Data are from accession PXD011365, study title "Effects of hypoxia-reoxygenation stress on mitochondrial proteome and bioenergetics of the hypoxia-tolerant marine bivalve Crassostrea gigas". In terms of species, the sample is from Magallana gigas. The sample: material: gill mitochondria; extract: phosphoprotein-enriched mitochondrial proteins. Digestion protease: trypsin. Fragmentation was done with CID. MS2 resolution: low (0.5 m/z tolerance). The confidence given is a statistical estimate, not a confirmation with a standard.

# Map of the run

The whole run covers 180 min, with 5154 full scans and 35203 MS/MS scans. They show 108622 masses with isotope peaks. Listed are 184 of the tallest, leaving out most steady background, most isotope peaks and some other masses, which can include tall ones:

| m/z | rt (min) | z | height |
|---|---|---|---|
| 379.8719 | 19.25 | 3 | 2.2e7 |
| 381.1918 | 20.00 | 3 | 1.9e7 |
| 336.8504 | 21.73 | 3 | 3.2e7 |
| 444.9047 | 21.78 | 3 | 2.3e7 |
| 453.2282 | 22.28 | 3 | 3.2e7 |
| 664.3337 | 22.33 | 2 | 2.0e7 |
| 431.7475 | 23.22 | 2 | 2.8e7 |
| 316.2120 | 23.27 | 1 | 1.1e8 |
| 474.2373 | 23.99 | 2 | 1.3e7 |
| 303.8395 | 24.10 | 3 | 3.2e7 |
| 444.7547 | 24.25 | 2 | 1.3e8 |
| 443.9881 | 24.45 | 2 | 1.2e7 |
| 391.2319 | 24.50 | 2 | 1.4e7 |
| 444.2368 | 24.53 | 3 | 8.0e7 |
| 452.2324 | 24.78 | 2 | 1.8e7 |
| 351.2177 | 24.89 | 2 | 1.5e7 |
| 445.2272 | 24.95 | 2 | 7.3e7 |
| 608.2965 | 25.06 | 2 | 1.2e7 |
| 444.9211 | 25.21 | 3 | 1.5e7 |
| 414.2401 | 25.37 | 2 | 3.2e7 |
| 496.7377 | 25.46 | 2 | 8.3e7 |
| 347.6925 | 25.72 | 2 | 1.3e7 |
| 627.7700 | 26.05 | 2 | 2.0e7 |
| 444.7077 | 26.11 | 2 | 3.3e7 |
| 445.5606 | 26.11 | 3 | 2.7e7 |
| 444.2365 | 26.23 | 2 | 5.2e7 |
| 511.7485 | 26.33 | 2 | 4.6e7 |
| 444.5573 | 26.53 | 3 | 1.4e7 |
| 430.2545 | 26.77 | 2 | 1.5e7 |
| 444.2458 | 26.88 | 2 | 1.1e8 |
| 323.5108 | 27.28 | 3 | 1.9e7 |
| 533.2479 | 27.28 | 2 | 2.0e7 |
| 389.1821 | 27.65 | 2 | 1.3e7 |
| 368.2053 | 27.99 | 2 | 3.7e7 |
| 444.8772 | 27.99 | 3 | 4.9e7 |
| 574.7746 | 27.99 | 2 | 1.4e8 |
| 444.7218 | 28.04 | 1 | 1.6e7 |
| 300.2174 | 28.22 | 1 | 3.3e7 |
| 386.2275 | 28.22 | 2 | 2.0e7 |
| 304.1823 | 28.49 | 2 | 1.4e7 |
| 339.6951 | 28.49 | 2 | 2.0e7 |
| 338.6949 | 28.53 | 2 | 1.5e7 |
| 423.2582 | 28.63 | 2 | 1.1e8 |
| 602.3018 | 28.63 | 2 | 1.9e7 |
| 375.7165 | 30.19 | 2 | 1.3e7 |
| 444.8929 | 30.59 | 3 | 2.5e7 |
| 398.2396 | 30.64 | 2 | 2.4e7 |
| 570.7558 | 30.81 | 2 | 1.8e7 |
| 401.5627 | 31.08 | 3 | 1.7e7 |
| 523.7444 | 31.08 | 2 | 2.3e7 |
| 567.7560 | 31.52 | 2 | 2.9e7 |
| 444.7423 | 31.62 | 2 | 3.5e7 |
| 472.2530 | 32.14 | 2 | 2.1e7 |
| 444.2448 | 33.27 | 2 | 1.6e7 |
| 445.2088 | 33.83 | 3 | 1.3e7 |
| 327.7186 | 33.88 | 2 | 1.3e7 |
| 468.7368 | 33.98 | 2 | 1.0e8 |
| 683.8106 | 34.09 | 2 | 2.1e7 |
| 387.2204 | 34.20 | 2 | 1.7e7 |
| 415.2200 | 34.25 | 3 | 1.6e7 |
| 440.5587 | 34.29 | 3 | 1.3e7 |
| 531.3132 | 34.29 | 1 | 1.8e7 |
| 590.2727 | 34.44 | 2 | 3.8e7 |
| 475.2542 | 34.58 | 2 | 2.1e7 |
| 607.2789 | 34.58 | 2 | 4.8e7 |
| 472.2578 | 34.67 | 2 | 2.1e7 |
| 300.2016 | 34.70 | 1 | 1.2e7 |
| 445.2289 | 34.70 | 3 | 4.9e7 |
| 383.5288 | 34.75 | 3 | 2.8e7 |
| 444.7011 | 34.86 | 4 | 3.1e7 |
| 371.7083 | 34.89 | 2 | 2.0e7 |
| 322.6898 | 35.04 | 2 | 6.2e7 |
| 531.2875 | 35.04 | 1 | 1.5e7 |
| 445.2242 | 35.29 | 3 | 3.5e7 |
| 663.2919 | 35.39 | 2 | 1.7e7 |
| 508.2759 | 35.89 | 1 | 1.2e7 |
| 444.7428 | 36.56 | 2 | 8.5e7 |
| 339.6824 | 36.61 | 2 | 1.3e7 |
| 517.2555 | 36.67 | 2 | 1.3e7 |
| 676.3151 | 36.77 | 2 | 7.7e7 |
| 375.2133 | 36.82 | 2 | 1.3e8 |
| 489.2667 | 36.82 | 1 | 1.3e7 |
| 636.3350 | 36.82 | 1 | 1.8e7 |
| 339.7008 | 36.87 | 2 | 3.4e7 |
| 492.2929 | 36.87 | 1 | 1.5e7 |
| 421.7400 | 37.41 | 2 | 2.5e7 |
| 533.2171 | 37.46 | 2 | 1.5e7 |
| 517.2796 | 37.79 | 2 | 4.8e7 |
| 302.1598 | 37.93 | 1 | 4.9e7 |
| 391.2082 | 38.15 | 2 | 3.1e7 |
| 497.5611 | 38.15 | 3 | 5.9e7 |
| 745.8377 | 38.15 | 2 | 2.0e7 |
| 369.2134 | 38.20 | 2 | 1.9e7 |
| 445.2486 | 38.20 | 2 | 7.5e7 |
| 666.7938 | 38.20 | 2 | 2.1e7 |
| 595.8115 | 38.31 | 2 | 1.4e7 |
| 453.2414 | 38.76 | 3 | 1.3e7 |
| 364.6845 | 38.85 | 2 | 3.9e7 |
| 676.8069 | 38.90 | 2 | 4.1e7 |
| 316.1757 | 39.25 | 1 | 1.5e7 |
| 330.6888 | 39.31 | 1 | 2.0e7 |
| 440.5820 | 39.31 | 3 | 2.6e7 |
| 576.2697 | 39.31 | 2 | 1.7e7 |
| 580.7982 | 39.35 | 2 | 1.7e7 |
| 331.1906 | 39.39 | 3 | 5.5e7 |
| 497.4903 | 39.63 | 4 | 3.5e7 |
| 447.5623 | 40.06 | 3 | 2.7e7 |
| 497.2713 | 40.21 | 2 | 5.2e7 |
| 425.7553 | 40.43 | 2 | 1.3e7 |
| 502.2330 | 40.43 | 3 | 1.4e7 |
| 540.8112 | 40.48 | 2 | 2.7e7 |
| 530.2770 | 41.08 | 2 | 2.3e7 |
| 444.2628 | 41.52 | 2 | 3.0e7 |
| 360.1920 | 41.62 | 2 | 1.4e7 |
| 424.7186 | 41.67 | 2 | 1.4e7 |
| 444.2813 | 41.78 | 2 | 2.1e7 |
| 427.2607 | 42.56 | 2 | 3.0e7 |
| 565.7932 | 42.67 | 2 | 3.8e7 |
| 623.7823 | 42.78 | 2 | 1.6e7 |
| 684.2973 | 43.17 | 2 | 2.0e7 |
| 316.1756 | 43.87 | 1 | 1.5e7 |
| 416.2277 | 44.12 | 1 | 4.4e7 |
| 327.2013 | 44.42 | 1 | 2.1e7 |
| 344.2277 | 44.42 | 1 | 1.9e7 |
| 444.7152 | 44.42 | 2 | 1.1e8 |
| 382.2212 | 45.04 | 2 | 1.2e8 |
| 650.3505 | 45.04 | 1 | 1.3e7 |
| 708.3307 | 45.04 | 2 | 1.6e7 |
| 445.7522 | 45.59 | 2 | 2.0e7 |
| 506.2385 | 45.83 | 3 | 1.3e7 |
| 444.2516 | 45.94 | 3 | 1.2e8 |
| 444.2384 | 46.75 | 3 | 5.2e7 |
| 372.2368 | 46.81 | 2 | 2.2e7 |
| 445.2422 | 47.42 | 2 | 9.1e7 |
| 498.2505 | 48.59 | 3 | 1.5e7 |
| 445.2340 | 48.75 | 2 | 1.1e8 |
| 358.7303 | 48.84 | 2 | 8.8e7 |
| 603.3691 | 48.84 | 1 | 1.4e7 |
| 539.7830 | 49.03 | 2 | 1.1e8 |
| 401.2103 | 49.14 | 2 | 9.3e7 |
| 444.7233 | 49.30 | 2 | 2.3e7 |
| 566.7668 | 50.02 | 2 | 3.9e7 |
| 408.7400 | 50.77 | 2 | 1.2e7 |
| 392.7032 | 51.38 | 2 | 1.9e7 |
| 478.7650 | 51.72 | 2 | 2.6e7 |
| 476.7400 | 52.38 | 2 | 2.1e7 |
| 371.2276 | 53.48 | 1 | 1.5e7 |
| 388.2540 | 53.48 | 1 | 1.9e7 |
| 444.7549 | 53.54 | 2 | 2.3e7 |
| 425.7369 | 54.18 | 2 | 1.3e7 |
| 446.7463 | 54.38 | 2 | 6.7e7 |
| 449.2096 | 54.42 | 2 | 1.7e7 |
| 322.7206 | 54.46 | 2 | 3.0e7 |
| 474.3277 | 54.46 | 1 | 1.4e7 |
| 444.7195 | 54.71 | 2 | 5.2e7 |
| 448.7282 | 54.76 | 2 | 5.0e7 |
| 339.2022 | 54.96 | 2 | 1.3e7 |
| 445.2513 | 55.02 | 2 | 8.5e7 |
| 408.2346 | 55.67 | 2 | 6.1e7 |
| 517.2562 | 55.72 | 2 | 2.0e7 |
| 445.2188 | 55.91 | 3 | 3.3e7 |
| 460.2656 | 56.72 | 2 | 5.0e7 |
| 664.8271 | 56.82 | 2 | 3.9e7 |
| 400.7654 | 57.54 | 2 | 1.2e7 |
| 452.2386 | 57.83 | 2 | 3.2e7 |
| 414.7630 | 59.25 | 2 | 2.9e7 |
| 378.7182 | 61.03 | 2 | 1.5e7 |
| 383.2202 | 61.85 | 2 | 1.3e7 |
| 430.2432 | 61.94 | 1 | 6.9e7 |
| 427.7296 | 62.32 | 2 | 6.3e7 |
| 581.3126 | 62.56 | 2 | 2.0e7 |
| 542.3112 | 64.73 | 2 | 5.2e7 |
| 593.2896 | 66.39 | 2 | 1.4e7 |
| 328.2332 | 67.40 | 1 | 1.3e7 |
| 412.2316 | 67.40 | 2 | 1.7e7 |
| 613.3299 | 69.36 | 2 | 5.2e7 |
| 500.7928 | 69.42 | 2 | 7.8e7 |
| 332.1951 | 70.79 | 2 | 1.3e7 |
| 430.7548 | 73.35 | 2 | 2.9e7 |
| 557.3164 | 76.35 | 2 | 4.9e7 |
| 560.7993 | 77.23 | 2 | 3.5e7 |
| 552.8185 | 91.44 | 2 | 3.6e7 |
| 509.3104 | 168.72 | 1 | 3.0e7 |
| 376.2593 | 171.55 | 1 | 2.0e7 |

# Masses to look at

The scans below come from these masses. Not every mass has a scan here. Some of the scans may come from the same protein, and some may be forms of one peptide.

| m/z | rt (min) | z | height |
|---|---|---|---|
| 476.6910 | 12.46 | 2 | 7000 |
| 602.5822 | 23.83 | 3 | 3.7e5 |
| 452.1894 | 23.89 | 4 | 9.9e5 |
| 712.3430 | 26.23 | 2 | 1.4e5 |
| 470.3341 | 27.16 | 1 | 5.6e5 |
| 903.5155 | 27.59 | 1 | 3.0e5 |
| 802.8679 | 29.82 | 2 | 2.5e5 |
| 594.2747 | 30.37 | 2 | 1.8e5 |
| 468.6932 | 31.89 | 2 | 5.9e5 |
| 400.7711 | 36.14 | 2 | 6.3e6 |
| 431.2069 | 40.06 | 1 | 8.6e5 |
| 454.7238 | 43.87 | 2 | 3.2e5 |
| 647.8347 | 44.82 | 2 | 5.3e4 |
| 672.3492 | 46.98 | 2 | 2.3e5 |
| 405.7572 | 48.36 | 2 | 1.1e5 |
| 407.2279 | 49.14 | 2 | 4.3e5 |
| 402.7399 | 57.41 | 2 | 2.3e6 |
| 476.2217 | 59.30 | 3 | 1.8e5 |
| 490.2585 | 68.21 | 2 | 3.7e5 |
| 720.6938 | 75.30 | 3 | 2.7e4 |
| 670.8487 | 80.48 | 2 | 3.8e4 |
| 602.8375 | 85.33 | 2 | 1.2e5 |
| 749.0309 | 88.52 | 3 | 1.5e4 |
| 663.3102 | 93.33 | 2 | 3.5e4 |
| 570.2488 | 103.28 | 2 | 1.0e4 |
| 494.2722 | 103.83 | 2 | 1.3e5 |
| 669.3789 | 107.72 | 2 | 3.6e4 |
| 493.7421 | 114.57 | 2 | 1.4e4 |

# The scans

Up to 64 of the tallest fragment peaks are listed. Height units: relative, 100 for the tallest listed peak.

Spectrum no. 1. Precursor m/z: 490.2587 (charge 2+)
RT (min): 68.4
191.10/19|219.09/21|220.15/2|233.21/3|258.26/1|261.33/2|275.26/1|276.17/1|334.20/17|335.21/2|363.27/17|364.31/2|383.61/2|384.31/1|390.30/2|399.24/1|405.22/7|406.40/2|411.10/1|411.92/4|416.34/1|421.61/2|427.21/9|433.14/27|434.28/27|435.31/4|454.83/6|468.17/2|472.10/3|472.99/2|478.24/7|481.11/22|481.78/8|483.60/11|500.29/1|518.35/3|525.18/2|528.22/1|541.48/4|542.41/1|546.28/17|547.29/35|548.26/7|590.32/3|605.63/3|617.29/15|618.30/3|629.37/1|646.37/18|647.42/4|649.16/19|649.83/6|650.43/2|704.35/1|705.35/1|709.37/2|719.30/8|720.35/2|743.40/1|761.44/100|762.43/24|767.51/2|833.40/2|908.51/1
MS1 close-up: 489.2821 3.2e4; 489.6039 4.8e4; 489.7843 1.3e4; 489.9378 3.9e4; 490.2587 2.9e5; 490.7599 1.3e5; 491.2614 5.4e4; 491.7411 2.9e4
Best hit: AFDVLASEK [high]
Source protein: DUF7789 domain-containing protein (A0A8W8LY11, Magallana gigas)
Explained peaks: y3+ 363.27 | y5+ 547.29 | y6+ 646.37 | y7+ 761.44 | y8++ 454.83 | b2+ 219.09 | b3+ 334.20 | b4+ 433.14 | b5+ 546.28 | b6+ 617.29 | a2+ 191.10 | a4+ 405.22 | a5+ 518.35 | parent-H2O++ 481.11 | y3+ isotope 364.31 | y5+ isotope 548.26 | b6+ isotope 618.30 | y6+ isotope 647.42 | y7+ isotope 762.43

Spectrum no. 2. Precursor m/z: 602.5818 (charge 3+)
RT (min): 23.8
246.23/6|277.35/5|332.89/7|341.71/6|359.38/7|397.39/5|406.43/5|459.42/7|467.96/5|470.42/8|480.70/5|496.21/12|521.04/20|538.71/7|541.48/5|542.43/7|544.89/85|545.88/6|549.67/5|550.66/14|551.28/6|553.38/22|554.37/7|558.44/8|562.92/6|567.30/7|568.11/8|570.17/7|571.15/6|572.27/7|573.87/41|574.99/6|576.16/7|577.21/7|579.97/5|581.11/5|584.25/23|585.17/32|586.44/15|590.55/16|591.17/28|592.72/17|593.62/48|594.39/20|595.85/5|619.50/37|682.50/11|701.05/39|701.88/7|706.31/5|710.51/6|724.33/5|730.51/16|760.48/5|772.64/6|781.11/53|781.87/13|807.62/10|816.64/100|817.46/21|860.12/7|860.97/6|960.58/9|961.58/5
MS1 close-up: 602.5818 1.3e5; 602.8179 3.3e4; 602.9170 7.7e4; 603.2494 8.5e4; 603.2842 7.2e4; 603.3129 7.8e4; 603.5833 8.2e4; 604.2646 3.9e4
Best hit: SSAC[Carbamidomethyl]YHC[Carbamidomethyl]EEEGHLAR [high]
Source protein: CCHC-type domain-containing protein (A0A8W8M8M9, Magallana gigas)
Explained peaks: y3+ 359.38 | y4+ 496.21 | y5+ 553.38 | y6+ 682.50 | y9++ 550.66 | y10++ 619.50 | y11++ 701.05 | y14++ 860.12 | y14+++ 573.87 | b6+ 706.31 | b9++ 562.92 | b12++ 724.33 | y12+++ or b13+++ 521.04 | y13+++ or b14+++ 544.89 | y12++ or b13++ 781.11 | b14-H2O++ or y13-H2O++ 807.62 | y13++ or b14++ 816.64 | y5+ isotope 554.37

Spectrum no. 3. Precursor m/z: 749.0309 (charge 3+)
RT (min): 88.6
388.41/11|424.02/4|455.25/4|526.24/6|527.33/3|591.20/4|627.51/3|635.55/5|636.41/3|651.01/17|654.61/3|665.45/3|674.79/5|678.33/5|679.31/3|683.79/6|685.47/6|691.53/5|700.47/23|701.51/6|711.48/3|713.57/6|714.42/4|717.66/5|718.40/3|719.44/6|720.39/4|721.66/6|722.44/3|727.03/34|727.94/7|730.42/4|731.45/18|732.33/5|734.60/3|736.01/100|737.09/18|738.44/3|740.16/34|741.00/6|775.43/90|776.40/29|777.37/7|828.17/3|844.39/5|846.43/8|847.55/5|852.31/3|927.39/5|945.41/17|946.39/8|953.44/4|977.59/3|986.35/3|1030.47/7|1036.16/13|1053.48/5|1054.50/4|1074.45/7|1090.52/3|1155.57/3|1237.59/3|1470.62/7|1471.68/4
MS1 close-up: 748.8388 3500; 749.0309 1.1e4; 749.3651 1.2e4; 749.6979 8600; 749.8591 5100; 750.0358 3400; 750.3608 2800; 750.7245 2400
Best hit: ETAHEYLTPIDEAPSGM[Oxidation]LVR [high]
Source protein: Rho GDP-dissociation inhibitor 3 (A0A8W8LTW2, Magallana gigas)
Explained peaks: y6+ 678.33 | y7+ 775.43 | y7++ 388.41 | y8+ 846.43 | y10+ 1090.52 | y12++ 651.01 | b6+ 731.45 | b7+ 844.39 | b8+ 945.41 | b10+ 1155.57 | b12++ 700.47 | b13+ 1470.62 | b13++ 736.01 | b19++ 1036.16 | b8-H2O+ 927.39 | b13-H2O++ 727.03 | y6+ isotope 679.31 | b6+ isotope 732.33 | y7+ isotope 776.40 | y8+ isotope 847.55 | b8+ isotope 946.39 | b13+ isotope 1471.68

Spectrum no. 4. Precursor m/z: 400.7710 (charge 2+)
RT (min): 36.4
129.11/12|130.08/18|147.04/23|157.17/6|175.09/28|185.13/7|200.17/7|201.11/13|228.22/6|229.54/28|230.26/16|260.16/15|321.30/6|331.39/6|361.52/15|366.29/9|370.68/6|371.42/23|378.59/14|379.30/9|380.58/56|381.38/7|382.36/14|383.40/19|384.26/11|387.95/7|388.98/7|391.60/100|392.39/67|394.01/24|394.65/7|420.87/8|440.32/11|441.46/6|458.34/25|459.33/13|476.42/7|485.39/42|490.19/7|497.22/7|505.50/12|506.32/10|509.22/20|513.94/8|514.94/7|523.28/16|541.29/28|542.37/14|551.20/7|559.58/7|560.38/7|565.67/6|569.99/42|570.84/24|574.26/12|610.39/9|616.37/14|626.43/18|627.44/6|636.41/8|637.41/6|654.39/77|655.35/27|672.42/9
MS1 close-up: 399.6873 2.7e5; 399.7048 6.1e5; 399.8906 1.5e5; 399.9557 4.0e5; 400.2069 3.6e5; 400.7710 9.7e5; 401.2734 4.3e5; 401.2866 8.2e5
Best hit: no peptide assigned

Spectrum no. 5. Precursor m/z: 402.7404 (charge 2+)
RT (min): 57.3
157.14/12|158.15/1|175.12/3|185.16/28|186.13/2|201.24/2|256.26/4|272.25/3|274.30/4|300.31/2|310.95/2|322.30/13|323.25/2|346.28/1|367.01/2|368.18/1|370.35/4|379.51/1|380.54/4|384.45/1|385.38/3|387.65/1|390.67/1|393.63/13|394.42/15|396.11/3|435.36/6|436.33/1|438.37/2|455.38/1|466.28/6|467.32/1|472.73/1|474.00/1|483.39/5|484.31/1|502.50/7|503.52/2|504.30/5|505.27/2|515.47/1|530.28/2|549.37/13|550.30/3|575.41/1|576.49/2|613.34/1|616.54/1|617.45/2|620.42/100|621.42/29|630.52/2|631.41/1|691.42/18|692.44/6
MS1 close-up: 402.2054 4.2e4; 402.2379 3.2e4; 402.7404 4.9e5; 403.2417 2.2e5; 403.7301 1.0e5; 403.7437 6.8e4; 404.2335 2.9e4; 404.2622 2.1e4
Best hit: IAANIFR [high]
Source protein: Proteasome subunit beta (A0A8W8K5I2, Magallana gigas)
Explained peaks: y1+ 175.12 | y2+ 322.30 | y3+ 435.36 | y4+ 549.37 | y5+ 620.42 | y6+ 691.42 | b2+ 185.16 | b3+ 256.26 | b4+ 370.35 | b5+ 483.39 | b5-NH3+ 466.28 | y1-H2O+ or a2+ 157.14 | parent-H2O++ 393.63 | y3+ isotope 436.33 | b5-NH3+ isotope 467.32 | b5+ isotope 484.31 | y4+ isotope 550.30 | y5+ isotope 621.42 | y6+ isotope 692.44

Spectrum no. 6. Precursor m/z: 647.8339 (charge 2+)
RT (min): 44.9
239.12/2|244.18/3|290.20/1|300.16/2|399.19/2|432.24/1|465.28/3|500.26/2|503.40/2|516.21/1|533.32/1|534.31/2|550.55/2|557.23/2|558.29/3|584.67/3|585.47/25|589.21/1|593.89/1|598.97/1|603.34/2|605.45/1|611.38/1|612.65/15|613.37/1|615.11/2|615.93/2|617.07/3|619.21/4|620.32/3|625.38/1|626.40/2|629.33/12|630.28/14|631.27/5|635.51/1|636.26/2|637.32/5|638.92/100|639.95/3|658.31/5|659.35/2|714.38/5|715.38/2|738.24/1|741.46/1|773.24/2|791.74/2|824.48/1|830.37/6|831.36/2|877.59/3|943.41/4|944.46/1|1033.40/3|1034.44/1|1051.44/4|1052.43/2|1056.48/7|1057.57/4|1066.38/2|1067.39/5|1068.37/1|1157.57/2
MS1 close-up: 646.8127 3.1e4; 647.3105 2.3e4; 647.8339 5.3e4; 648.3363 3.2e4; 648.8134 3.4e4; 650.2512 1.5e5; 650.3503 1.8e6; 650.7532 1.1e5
Best hit: HTLLGDTPSEPK [high]
Source protein: Beta-galactosidase (A0A8W8MEK8, Magallana gigas)
Explained peaks: y2+ 244.18 | y5+ 557.23 | y6+ 658.31 | y8+ 830.37 | y9+ 943.41 | y10+ 1056.48 | b2+ 239.12 | b4+ 465.28 | b6+ 637.32 | b10+ 1051.44 | b6-H2O+ 619.21 | b10-H2O+ 1033.40 | parent-H2O++ 638.92 | y6+ isotope 659.35 | y8+ isotope 831.36 | y9+ isotope 944.46 | b10-H2O+ isotope 1034.44 | b10+ isotope 1052.43 | y10+ isotope 1057.57

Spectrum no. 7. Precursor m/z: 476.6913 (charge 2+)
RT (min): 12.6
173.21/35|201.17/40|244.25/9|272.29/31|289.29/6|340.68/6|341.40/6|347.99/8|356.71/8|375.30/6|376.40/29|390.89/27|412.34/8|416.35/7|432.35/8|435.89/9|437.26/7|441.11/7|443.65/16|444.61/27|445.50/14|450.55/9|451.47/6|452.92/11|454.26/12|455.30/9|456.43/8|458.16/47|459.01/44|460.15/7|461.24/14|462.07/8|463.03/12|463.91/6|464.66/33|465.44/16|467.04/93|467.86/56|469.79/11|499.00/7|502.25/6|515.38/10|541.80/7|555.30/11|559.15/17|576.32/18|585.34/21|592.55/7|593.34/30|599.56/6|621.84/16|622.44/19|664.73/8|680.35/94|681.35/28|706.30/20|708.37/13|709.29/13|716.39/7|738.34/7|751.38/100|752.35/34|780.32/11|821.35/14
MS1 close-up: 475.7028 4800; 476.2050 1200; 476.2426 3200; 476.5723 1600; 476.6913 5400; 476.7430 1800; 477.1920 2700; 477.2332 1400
Best hit: MDM[Oxidation]GEEPK [fairly high]
Source protein: Proteasome subunit beta (A0A8W8K5I2, Magallana gigas)
Explained peaks: y2+ 244.25 | y4+ 502.25 | y5+ 559.15 | y6+ 706.30 | y7+ 821.35 | b6+ 709.29

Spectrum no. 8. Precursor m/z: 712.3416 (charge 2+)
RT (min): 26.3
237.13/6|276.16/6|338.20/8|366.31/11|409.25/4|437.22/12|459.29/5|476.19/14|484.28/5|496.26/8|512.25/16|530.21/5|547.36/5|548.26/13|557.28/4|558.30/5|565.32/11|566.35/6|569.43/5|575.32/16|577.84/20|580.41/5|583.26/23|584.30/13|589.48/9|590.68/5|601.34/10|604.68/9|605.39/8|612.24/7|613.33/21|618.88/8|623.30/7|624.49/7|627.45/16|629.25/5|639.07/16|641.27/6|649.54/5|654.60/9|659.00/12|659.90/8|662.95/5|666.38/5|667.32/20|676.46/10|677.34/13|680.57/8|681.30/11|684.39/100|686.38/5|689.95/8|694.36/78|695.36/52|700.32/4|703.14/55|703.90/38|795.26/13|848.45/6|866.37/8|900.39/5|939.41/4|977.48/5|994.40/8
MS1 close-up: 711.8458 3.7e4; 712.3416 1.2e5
Best hit: DVC[Carbamidomethyl]AEHNLTHVK selected as M+1 [medium]
Source protein: Thymosin beta-4 (A0A8W8KM53, Magallana gigas), if the peptide is right
Explained peaks: y4+ 484.28 | y7+ 848.45 | y8+ 977.48 | y11++ 654.60 | b5+ 575.32 | b8+ 939.41 | b10++ 589.48 | b11++ 639.07 | y3-NH3+ 366.31 | b5-H2O+ 557.28 | a5+ 547.36 | b6-H2O+ or y6-NH3+ 694.36 | parent-H2O++ 703.14

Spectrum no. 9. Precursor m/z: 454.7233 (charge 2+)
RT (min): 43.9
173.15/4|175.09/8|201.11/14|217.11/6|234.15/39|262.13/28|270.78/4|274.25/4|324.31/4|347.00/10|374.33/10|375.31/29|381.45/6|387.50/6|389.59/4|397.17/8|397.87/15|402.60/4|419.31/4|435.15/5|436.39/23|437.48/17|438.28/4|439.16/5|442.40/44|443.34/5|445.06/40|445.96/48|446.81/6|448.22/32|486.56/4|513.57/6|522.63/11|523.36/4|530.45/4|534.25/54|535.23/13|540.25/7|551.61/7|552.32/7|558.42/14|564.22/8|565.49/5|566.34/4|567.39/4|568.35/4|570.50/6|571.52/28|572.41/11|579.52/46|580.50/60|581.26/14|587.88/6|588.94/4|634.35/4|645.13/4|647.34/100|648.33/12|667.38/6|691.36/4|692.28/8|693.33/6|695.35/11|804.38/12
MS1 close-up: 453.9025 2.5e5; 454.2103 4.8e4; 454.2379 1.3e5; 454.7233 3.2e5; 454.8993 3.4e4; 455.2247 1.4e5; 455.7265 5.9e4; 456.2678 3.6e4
Best hit: NFLC[Carbamidomethyl]QAR [medium]
Source protein: 39S ribosomal protein L9, mitochondrial (CGI_10012755, K1P3R7, Magallana gigas), if the peptide is right
Explained peaks: y1+ 175.09 | y3+ 374.33 | y4+ 534.25 | y5+ 647.34 | y6++ 397.87 | b2+ 262.13 | b3+ 375.31 | a2+ 234.15 | parent-H2O++ 445.96 | y5+ isotope 648.33

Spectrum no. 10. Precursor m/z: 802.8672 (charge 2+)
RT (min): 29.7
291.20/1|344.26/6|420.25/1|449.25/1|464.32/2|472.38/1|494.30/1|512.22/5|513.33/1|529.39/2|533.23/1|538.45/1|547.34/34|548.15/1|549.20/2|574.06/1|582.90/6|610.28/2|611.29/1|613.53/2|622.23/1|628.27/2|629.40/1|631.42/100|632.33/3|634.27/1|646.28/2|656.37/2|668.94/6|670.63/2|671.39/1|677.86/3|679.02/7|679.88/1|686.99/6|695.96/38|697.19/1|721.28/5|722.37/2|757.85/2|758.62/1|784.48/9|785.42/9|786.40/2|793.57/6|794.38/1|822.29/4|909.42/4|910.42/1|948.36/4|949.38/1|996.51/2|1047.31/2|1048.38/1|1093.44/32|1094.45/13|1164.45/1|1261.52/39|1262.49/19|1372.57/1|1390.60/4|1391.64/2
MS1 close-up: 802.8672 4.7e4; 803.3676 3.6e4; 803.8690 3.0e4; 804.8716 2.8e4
Best hit: TIEPAPSSTGDEEGSK [high]
Source protein: DFDF domain-containing protein (A0A8W8J5Z8, Magallana gigas)
Explained peaks: y5+ 549.20 | y7+ 721.28 | y8+ 822.29 | y9+ 909.42 | y11+ 1093.44 | y11++ 547.34 | y12++ 582.90 | y13+ 1261.52 | y13++ 631.42 | y14+ 1390.60 | y14++ 695.96 | b3+ 344.26 | b5+ 512.22 | b5+ isotope 513.33 | y7+ isotope 722.37 | y9+ isotope 910.42 | y11+ isotope 1094.45 | y13+ isotope 1262.49 | y14+ isotope 1391.64

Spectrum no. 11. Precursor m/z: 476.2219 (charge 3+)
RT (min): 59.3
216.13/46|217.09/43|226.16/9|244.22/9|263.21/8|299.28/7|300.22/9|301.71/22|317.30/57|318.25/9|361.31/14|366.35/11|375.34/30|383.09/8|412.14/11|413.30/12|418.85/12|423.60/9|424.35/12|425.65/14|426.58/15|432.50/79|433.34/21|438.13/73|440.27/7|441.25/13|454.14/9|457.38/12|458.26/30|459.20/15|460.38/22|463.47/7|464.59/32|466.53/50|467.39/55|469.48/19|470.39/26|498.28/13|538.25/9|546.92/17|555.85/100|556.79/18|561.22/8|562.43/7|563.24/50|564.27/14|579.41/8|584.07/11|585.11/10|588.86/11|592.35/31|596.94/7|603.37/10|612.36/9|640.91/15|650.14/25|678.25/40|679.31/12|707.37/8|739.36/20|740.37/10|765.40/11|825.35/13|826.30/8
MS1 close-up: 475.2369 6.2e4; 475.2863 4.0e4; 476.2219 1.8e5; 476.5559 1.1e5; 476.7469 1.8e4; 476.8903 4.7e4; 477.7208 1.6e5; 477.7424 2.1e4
Best hit: DKKDDFDMDLGK [high]
Source protein: AFG3-like protein 2 (CGI_10019392, K1PNC7, Magallana gigas)
Explained peaks: y3+ 317.30 | y5+ 563.24 | y6+ 678.25 | y7+ 825.35 | y7++ 413.30 | y10++ 592.35 | y11+++ 438.13 | b5++ 301.71 | b6++ 375.34 | b8++ 498.28 | b9++ 555.85 | b10++ 612.36 | b11++ 640.91 | y3-H2O+ 299.28 | y3-NH3+ 300.22 | b2-H2O+ 226.16 | a2+ 216.13 | b2+ or b4++ 244.22 | y4+ or b7++ 432.50 | y5+ isotope 564.27 | y6+ isotope 679.31 | y7+ isotope 826.30

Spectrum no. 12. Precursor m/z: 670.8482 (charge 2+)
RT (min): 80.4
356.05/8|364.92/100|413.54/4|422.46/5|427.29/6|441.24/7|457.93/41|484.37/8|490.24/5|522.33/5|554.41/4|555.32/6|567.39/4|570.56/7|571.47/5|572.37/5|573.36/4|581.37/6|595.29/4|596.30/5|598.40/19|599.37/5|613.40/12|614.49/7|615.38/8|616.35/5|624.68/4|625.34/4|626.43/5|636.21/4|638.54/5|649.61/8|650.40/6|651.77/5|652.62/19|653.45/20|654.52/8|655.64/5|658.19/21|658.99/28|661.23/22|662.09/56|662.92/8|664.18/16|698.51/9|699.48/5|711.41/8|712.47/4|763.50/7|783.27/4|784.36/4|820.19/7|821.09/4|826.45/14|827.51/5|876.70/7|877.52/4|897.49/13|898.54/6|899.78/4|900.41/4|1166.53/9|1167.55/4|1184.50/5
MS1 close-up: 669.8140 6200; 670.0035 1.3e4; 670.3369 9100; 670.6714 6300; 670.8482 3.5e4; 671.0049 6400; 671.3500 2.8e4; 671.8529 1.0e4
Best hit: no peptide assigned

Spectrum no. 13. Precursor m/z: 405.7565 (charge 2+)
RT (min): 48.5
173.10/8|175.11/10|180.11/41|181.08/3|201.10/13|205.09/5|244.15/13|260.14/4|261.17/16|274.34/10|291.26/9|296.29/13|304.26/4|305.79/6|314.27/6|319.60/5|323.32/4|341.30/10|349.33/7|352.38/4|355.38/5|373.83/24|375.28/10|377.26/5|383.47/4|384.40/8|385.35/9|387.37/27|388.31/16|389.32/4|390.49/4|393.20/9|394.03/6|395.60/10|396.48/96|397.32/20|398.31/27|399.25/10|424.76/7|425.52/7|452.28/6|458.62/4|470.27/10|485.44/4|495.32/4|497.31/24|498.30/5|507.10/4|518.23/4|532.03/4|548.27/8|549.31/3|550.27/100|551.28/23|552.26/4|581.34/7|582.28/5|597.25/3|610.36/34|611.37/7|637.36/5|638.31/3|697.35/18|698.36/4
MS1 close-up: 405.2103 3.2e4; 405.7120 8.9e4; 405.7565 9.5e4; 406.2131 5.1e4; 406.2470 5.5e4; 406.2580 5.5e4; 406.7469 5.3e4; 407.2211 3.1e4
Best hit: LSIVGPPK [high]
Source protein: DFDF domain-containing protein (A0A8W8J5Z8, Magallana gigas)
Explained peaks: y2+ 244.15 | y3+ 341.30 | y4+ 398.31 | y5+ 497.31 | y6+ 610.36 | y7+ 697.35 | b2+ 201.10 | b3+ 314.27 | b5+ 470.27 | b5-H2O+ 452.28 | a2+ 173.10 | parent-H2O++ 396.48 | y4+ isotope 399.25 | y5+ isotope 498.30 | y6+ isotope 611.37 | y7+ isotope 698.36

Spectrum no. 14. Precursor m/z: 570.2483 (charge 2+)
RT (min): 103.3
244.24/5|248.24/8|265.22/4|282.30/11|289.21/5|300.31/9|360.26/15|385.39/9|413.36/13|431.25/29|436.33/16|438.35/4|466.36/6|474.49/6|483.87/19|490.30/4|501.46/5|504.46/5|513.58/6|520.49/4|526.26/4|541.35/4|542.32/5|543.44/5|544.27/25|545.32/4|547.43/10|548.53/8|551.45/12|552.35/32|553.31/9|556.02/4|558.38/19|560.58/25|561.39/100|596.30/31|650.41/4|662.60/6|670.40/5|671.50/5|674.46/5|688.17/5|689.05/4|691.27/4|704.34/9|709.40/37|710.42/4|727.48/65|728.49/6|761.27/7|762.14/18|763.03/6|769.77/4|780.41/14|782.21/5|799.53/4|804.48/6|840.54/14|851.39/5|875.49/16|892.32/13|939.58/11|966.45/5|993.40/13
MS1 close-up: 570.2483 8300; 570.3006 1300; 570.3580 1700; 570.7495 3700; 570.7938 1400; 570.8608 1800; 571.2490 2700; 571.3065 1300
Best hit: [Acetyl]-MDAALC[Carbamidomethyl]GMTK [high]
Source protein: protein-disulfide reductase (CGI_10009812, K1QE20, Magallana gigas)
Explained peaks: y2+ 248.24 | y4+ 436.33 | y5+ 596.30 | y6+ 709.40 | y7+ 780.41 | y8+ 851.39 | y9+ 966.45 | y9++ 483.87 | b2+ 289.21 | b3+ 360.26 | b4+ 431.25 | b5+ 544.27 | b6+ 704.34 | b7+ 761.27 | b8+ 892.32 | b9+ 993.40 | b5-H2O+ 526.26 | parent-H2O++ 561.39 | b5+ isotope 545.32 | y6+ isotope 710.42

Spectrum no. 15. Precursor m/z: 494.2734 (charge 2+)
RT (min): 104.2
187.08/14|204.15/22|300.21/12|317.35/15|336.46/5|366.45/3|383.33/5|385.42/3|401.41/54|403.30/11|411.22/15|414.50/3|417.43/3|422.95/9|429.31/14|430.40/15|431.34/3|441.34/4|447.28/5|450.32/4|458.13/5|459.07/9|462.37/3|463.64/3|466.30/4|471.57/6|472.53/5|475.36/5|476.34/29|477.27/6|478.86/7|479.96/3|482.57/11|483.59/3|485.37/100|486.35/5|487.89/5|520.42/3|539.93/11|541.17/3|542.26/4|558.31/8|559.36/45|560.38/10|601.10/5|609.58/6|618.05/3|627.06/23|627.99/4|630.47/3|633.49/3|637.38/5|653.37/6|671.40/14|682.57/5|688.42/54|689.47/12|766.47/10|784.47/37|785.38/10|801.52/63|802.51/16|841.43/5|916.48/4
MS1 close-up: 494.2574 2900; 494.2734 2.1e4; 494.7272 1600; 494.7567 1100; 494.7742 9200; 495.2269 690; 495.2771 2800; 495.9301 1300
Best hit: ADLEELLGK [high]
Source protein: AFG3-like protein 2 (CGI_10019392, K1PNC7, Magallana gigas)
Explained peaks: y2+ 204.15 | y3+ 317.35 | y4+ 430.40 | y5+ 559.36 | y6+ 688.42 | y7+ 801.52 | y7++ 401.41 | y8+ 916.48 | y8++ 459.07 | b2+ 187.08 | b3+ 300.21 | b4+ 429.31 | b5+ 558.31 | b6+ 671.40 | b7+ 784.47 | b8+ 841.43 | b4-H2O+ 411.22 | b6-H2O+ 653.37 | b7-H2O+ 766.47 | parent-H2O++ 485.37 | y4+ isotope 431.34 | y5+ isotope 560.38 | y6+ isotope 689.47 | b7+ isotope 785.38 | y7+ isotope 802.51

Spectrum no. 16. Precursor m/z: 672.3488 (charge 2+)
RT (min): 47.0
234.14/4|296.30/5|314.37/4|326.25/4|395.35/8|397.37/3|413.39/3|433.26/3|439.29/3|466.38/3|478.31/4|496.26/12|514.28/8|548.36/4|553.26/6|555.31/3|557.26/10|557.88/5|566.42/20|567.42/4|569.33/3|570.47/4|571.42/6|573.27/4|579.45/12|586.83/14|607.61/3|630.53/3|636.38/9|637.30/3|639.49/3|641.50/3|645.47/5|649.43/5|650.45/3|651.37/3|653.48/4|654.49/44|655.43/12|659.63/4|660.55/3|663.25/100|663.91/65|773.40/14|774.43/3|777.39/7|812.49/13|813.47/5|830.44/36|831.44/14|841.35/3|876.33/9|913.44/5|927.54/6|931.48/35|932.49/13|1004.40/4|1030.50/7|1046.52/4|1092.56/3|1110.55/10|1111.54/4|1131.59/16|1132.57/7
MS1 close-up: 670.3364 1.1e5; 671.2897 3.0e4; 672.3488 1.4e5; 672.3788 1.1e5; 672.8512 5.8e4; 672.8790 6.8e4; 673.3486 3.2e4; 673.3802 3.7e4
Best hit: TPVGLVQTDGSNR [medium]
Source protein: Protein SMG9 (A0A8W8K1P3, Magallana gigas), if the peptide is right
Explained peaks: y4+ 433.26 | y5+ 548.36 | y6+ 649.43 | y7+ 777.39 | y8+ 876.33 | y10+ 1046.52 | parent-H2O++ 663.25

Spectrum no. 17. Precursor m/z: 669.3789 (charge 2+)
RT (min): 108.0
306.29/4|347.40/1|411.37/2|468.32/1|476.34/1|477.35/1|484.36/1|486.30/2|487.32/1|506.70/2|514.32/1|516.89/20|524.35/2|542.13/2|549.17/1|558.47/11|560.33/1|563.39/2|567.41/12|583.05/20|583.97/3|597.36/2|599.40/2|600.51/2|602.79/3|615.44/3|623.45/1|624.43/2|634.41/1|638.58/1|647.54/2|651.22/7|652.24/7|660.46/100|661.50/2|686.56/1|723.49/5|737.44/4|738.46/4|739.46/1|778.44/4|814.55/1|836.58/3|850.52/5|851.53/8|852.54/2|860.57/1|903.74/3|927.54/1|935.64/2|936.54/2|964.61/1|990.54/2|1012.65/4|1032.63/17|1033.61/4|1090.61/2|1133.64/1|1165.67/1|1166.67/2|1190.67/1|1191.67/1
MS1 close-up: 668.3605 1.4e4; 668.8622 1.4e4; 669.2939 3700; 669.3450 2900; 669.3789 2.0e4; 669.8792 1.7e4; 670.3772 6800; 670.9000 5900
Best hit: GFTPVLAQLYTK [high]
Source protein: protein-disulfide reductase (CGI_10009812, K1QE20, Magallana gigas)
Explained peaks: y3+ 411.37 | y6+ 723.49 | y7+ 836.58 | y9+ 1032.63 | y9++ 516.89 | y10++ 567.41 | b3+ 306.29 | b6+ 615.44 | b10+ 1090.61 | y10-H2O++ 558.47 | parent-H2O++ 660.46 | y9+ isotope 1033.61

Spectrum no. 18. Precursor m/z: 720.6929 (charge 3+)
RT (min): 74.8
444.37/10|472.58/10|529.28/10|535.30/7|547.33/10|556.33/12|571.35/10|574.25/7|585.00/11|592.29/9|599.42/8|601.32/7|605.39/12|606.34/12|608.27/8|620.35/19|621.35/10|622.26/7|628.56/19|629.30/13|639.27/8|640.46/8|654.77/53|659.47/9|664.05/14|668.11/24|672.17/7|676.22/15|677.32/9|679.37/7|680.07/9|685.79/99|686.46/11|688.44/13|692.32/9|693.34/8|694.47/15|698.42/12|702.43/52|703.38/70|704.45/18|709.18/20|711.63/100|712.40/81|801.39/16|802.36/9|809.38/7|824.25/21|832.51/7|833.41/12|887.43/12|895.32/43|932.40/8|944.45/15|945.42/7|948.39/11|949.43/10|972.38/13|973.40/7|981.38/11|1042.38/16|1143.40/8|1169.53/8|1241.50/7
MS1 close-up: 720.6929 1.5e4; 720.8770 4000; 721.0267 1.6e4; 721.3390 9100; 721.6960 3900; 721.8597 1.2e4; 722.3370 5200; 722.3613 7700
Best hit: no confident match

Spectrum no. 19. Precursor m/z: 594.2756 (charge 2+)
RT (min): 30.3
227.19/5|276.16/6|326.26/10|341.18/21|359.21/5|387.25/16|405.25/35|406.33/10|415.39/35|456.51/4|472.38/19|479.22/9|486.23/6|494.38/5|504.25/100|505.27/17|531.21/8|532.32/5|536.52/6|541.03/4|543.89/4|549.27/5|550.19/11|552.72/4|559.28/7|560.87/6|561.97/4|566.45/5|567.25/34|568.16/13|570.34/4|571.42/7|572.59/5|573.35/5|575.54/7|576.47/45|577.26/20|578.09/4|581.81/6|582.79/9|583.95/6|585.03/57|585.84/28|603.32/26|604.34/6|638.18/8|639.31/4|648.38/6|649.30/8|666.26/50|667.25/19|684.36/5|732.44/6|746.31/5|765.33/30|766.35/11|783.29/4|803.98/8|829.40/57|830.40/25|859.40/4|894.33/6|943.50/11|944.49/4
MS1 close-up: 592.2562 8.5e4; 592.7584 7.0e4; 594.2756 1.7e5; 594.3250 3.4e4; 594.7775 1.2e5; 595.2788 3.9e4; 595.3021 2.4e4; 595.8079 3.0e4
Best hit: EDNPEVVEEK [high]
Source protein: Regulator of G-protein signaling 20 (A0A8W8KAF8, Magallana gigas)
Explained peaks: y2+ 276.16 | y3+ 405.25 | y4+ 504.25 | y5+ 603.32 | y6+ 732.44 | y7+ 829.40 | y7++ 415.39 | y8+ 943.50 | y8++ 472.38 | b3+ 359.21 | b6+ 684.36 | b7+ 783.29 | y3-H2O+ 387.25 | y4-H2O+ 486.23 | b2-H2O+ 227.19 | b3-H2O+ 341.18 | b5-H2O+ 567.25 | b6-H2O+ 666.26 | b7-H2O+ 765.33 | b8-H2O+ 894.33 | parent-H2O++ 585.03 | y3+ isotope 406.33 | y4+ isotope 505.27 | y5+ isotope 604.34 | y7+ isotope 830.40 | y8+ isotope 944.49

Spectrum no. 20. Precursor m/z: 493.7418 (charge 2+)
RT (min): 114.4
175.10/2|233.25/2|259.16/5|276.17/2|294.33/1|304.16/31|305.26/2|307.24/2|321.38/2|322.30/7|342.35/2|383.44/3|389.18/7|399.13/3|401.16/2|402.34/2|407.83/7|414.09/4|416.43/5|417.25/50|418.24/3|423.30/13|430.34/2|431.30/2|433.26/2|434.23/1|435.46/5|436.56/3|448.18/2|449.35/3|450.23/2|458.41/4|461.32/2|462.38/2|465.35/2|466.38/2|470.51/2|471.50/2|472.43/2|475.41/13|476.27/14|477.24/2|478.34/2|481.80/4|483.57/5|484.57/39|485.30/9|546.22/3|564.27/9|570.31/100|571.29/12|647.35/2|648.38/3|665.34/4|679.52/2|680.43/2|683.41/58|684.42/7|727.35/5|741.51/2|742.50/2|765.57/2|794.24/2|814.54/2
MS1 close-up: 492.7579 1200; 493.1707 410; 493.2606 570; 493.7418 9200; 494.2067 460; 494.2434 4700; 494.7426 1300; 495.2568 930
Best hit: DGMIFTFR [high]
Source protein: MRH domain-containing protein (A0A8W8MTF9, Magallana gigas)
Explained peaks: y1+ 175.10 | y2+ 322.30 | y3+ 423.30 | y4+ 570.31 | y5+ 683.41 | y5++ 342.35 | y6++ 407.83 | b3+ 304.16 | b4+ 417.25 | b5+ 564.27 | b6+ 665.34 | b4-H2O+ 399.13 | b5-H2O+ 546.22 | b6-H2O+ 647.35 | a3+ 276.17 | a4+ 389.18 | parent-H2O++ 484.57 | b4+ isotope 418.24 | y4+ isotope 571.29 | y5+ isotope 684.42

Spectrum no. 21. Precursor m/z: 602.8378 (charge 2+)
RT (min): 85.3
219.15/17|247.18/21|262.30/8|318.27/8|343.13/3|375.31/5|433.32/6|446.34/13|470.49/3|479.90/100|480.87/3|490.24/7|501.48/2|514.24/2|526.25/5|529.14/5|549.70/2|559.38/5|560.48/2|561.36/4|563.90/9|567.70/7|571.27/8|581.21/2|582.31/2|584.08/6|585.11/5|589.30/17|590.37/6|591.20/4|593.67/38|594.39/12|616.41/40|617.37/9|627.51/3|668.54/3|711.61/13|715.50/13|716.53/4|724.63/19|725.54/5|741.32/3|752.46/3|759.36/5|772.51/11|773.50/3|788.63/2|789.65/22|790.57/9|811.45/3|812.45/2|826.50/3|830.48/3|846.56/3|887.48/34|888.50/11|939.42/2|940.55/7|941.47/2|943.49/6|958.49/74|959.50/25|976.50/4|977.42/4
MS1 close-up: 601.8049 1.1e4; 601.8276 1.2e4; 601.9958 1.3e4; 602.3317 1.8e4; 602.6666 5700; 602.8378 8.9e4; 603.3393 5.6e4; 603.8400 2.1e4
Best hit: FVAN[Deamidated]GVGLAISR [high]
Source protein: Proteasome subunit beta (A0A8W8K5I2, Magallana gigas)
Explained peaks: y2+ 262.30 | y3+ 375.31 | y4+ 446.34 | y5+ 559.38 | y6+ 616.41 | y7+ 715.50 | y8+ 772.51 | y9+ 887.48 | y10+ 958.49 | y10++ 479.90 | b2+ 247.18 | b3+ 318.27 | b4+ 433.32 | b5+ 490.24 | b6+ 589.30 | b8+ 759.36 | b9+ 830.48 | b10+ 943.49 | y10-H2O+ 940.55 | b6-H2O+ 571.27 | a2+ 219.15 | a6+ 561.36 | parent-H2O++ 593.67 | y5+ isotope 560.48 | b6+ isotope 590.37 | y6+ isotope 617.37 | y7+ isotope 716.53 | y8+ isotope 773.50 | y9+ isotope 888.50 | y10+ isotope 959.50

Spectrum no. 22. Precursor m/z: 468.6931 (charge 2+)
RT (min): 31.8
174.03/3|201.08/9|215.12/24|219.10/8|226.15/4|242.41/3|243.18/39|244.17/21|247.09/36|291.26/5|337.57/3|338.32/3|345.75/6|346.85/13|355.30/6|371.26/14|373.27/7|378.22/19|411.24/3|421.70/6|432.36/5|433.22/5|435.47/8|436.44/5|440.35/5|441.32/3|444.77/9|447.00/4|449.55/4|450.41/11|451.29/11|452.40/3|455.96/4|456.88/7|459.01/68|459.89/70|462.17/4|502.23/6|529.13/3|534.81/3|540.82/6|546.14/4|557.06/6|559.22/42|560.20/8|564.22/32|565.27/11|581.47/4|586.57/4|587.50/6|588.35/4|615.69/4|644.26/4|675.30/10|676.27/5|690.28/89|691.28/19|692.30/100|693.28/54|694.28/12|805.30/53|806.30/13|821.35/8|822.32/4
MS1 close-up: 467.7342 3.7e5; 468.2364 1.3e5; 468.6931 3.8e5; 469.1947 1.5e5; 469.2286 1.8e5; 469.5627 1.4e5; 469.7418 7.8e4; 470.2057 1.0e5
Relative to scan 7, the neutral mass is about 16.00 Da lighter. Recurring here: that scan's y4+ and y5+. Moved by the same mass: that scan's y6+ to 690.28, y7+ to 805.30.
Best hit: MDMGEEPK [high]
Source protein: Proteasome subunit beta (A0A8W8K5I2, Magallana gigas)
Explained peaks: y3+ 373.27 | y4+ 502.23 | y5+ 559.22 | y6+ 690.28 | y7+ 805.30 | b2+ 247.09 | b3+ 378.22 | b5+ 564.22 | y2-H2O+ 226.15 | y3-H2O+ 355.30 | b5-H2O+ 546.14 | b6-H2O+ 675.30 | a2+ 219.10 | parent-H2O++ 459.89 | y5+ isotope 560.20 | b5+ isotope 565.27 | b6-H2O+ isotope 676.27 | y6+ isotope 691.28 | y7+ isotope 806.30

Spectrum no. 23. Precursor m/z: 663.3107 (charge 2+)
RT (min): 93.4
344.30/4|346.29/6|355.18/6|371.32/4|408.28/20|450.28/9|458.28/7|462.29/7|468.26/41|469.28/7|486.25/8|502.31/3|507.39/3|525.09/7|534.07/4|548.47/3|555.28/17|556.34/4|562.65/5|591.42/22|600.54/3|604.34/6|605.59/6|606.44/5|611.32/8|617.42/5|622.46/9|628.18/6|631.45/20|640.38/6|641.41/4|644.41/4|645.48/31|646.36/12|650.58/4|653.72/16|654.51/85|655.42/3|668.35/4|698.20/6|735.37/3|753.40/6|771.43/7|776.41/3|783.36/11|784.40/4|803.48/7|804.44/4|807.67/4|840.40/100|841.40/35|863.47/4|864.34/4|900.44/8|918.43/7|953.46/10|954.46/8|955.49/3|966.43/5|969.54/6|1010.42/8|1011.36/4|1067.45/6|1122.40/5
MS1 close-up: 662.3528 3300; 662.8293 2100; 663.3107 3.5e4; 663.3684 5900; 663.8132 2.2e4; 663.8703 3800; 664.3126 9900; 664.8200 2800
Best hit: GSGGGGIGDLFGM[Oxidation]GK [high]
Source protein: AFG3-like protein 2 (CGI_10019392, K1PNC7, Magallana gigas)
Explained peaks: y4+ 408.28 | y5+ 555.28 | y6+ 668.35 | y7+ 783.36 | y8+ 840.40 | y9+ 953.46 | y10+ 1010.42 | y11+ 1067.45 | y13++ 591.42 | b7+ 486.25 | b10+ 771.43 | b11+ 918.43 | b13+ 1122.40 | b6-H2O+ 355.18 | b7-H2O+ 468.26 | b10-H2O+ 753.40 | b11-H2O+ 900.44 | a7+ 458.28 | parent-H2O++ 654.51 | b7-H2O+ isotope 469.28 | y5+ isotope 556.34 | y7+ isotope 784.40 | y8+ isotope 841.40 | y10+ isotope 1011.36

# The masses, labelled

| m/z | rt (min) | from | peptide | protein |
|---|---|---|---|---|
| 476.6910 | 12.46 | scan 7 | MDM[Oxidation]GEEPK | Proteasome subunit beta (A0A8W8K5I2) |
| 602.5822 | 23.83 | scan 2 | SSAC[Carbamidomethyl]YHC[Carbamidomethyl]EEEGHLAR | CCHC-type domain-containing protein (A0A8W8M8M9) |
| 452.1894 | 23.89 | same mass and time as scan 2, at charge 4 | SSAC[Carbamidomethyl]YHC[Carbamidomethyl]EEEGHLAR | CCHC-type domain-containing protein (A0A8W8M8M9) |
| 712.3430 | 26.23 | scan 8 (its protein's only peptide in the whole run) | DVC[Carbamidomethyl]AEHNLTHVK selected as M+1 (uncertain) | Thymosin beta-4 (A0A8W8KM53), if the peptide is right (rests on one peptide) |
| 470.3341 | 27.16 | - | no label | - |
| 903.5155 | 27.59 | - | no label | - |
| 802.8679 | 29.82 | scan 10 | TIEPAPSSTGDEEGSK | DFDF domain-containing protein (A0A8W8J5Z8) |
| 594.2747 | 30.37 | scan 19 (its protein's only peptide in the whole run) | EDNPEVVEEK | Regulator of G-protein signaling 20 (A0A8W8KAF8) (rests on one peptide) |
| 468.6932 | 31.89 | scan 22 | MDMGEEPK | Proteasome subunit beta (A0A8W8K5I2) |
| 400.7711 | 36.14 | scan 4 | no label | - |
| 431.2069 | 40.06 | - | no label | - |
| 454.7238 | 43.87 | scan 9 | NFLC[Carbamidomethyl]QAR (uncertain) | 39S ribosomal protein L9, mitochondrial (K1P3R7), if the peptide is right |
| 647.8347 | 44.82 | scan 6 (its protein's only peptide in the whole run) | HTLLGDTPSEPK | Beta-galactosidase (A0A8W8MEK8) (rests on one peptide) |
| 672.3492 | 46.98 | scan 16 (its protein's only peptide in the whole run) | TPVGLVQTDGSNR (uncertain) | Protein SMG9 (A0A8W8K1P3), if the peptide is right (rests on one peptide) |
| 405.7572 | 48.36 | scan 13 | LSIVGPPK | DFDF domain-containing protein (A0A8W8J5Z8) |
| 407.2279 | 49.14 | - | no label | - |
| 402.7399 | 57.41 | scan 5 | IAANIFR | Proteasome subunit beta (A0A8W8K5I2) |
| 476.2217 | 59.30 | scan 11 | DKKDDFDMDLGK | AFG3-like protein 2 (K1PNC7) |
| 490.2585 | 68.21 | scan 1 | AFDVLASEK | DUF7789 domain-containing protein (A0A8W8LY11) |
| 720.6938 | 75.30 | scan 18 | no label | - |
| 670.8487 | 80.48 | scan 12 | no label | - |
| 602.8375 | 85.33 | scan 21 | FVAN[Deamidated]GVGLAISR | Proteasome subunit beta (A0A8W8K5I2) |
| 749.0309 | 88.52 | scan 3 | ETAHEYLTPIDEAPSGM[Oxidation]LVR | Rho GDP-dissociation inhibitor 3 (A0A8W8LTW2) |
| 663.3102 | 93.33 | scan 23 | GSGGGGIGDLFGM[Oxidation]GK | AFG3-like protein 2 (K1PNC7) |
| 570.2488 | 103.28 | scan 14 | [Acetyl]-MDAALC[Carbamidomethyl]GMTK | protein-disulfide reductase (K1QE20) |
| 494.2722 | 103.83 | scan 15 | ADLEELLGK | AFG3-like protein 2 (K1PNC7) |
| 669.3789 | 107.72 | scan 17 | GFTPVLAQLYTK | protein-disulfide reductase (K1QE20) |
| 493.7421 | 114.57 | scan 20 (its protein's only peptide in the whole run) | DGMIFTFR | MRH domain-containing protein (A0A8W8MTF9) (rests on one peptide) |

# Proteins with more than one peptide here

- Scans 5, 7, 21 and 22: 3 peptides of Proteasome subunit beta (A0A8W8K5I2, Magallana gigas). These scans cover residues 85-92, 95-101 and 172-183 of its 218 residues.
- Scans 10 and 13: 2 peptides of DFDF domain-containing protein (A0A8W8J5Z8, Magallana gigas). These scans cover residues 842-857 and 1485-1492 of its 1982 residues.
- Scans 11, 15 and 23: 3 peptides of AFG3-like protein 2 (CGI_10019392, K1PNC7, Magallana gigas). These scans cover residues 115-126, 296-310 and 754-762 of its 834 residues.
- Scans 14 and 17: 2 peptides of protein-disulfide reductase (CGI_10009812, K1QE20, Magallana gigas). These scans cover residues 1-10 and 44-55 of its 143 residues.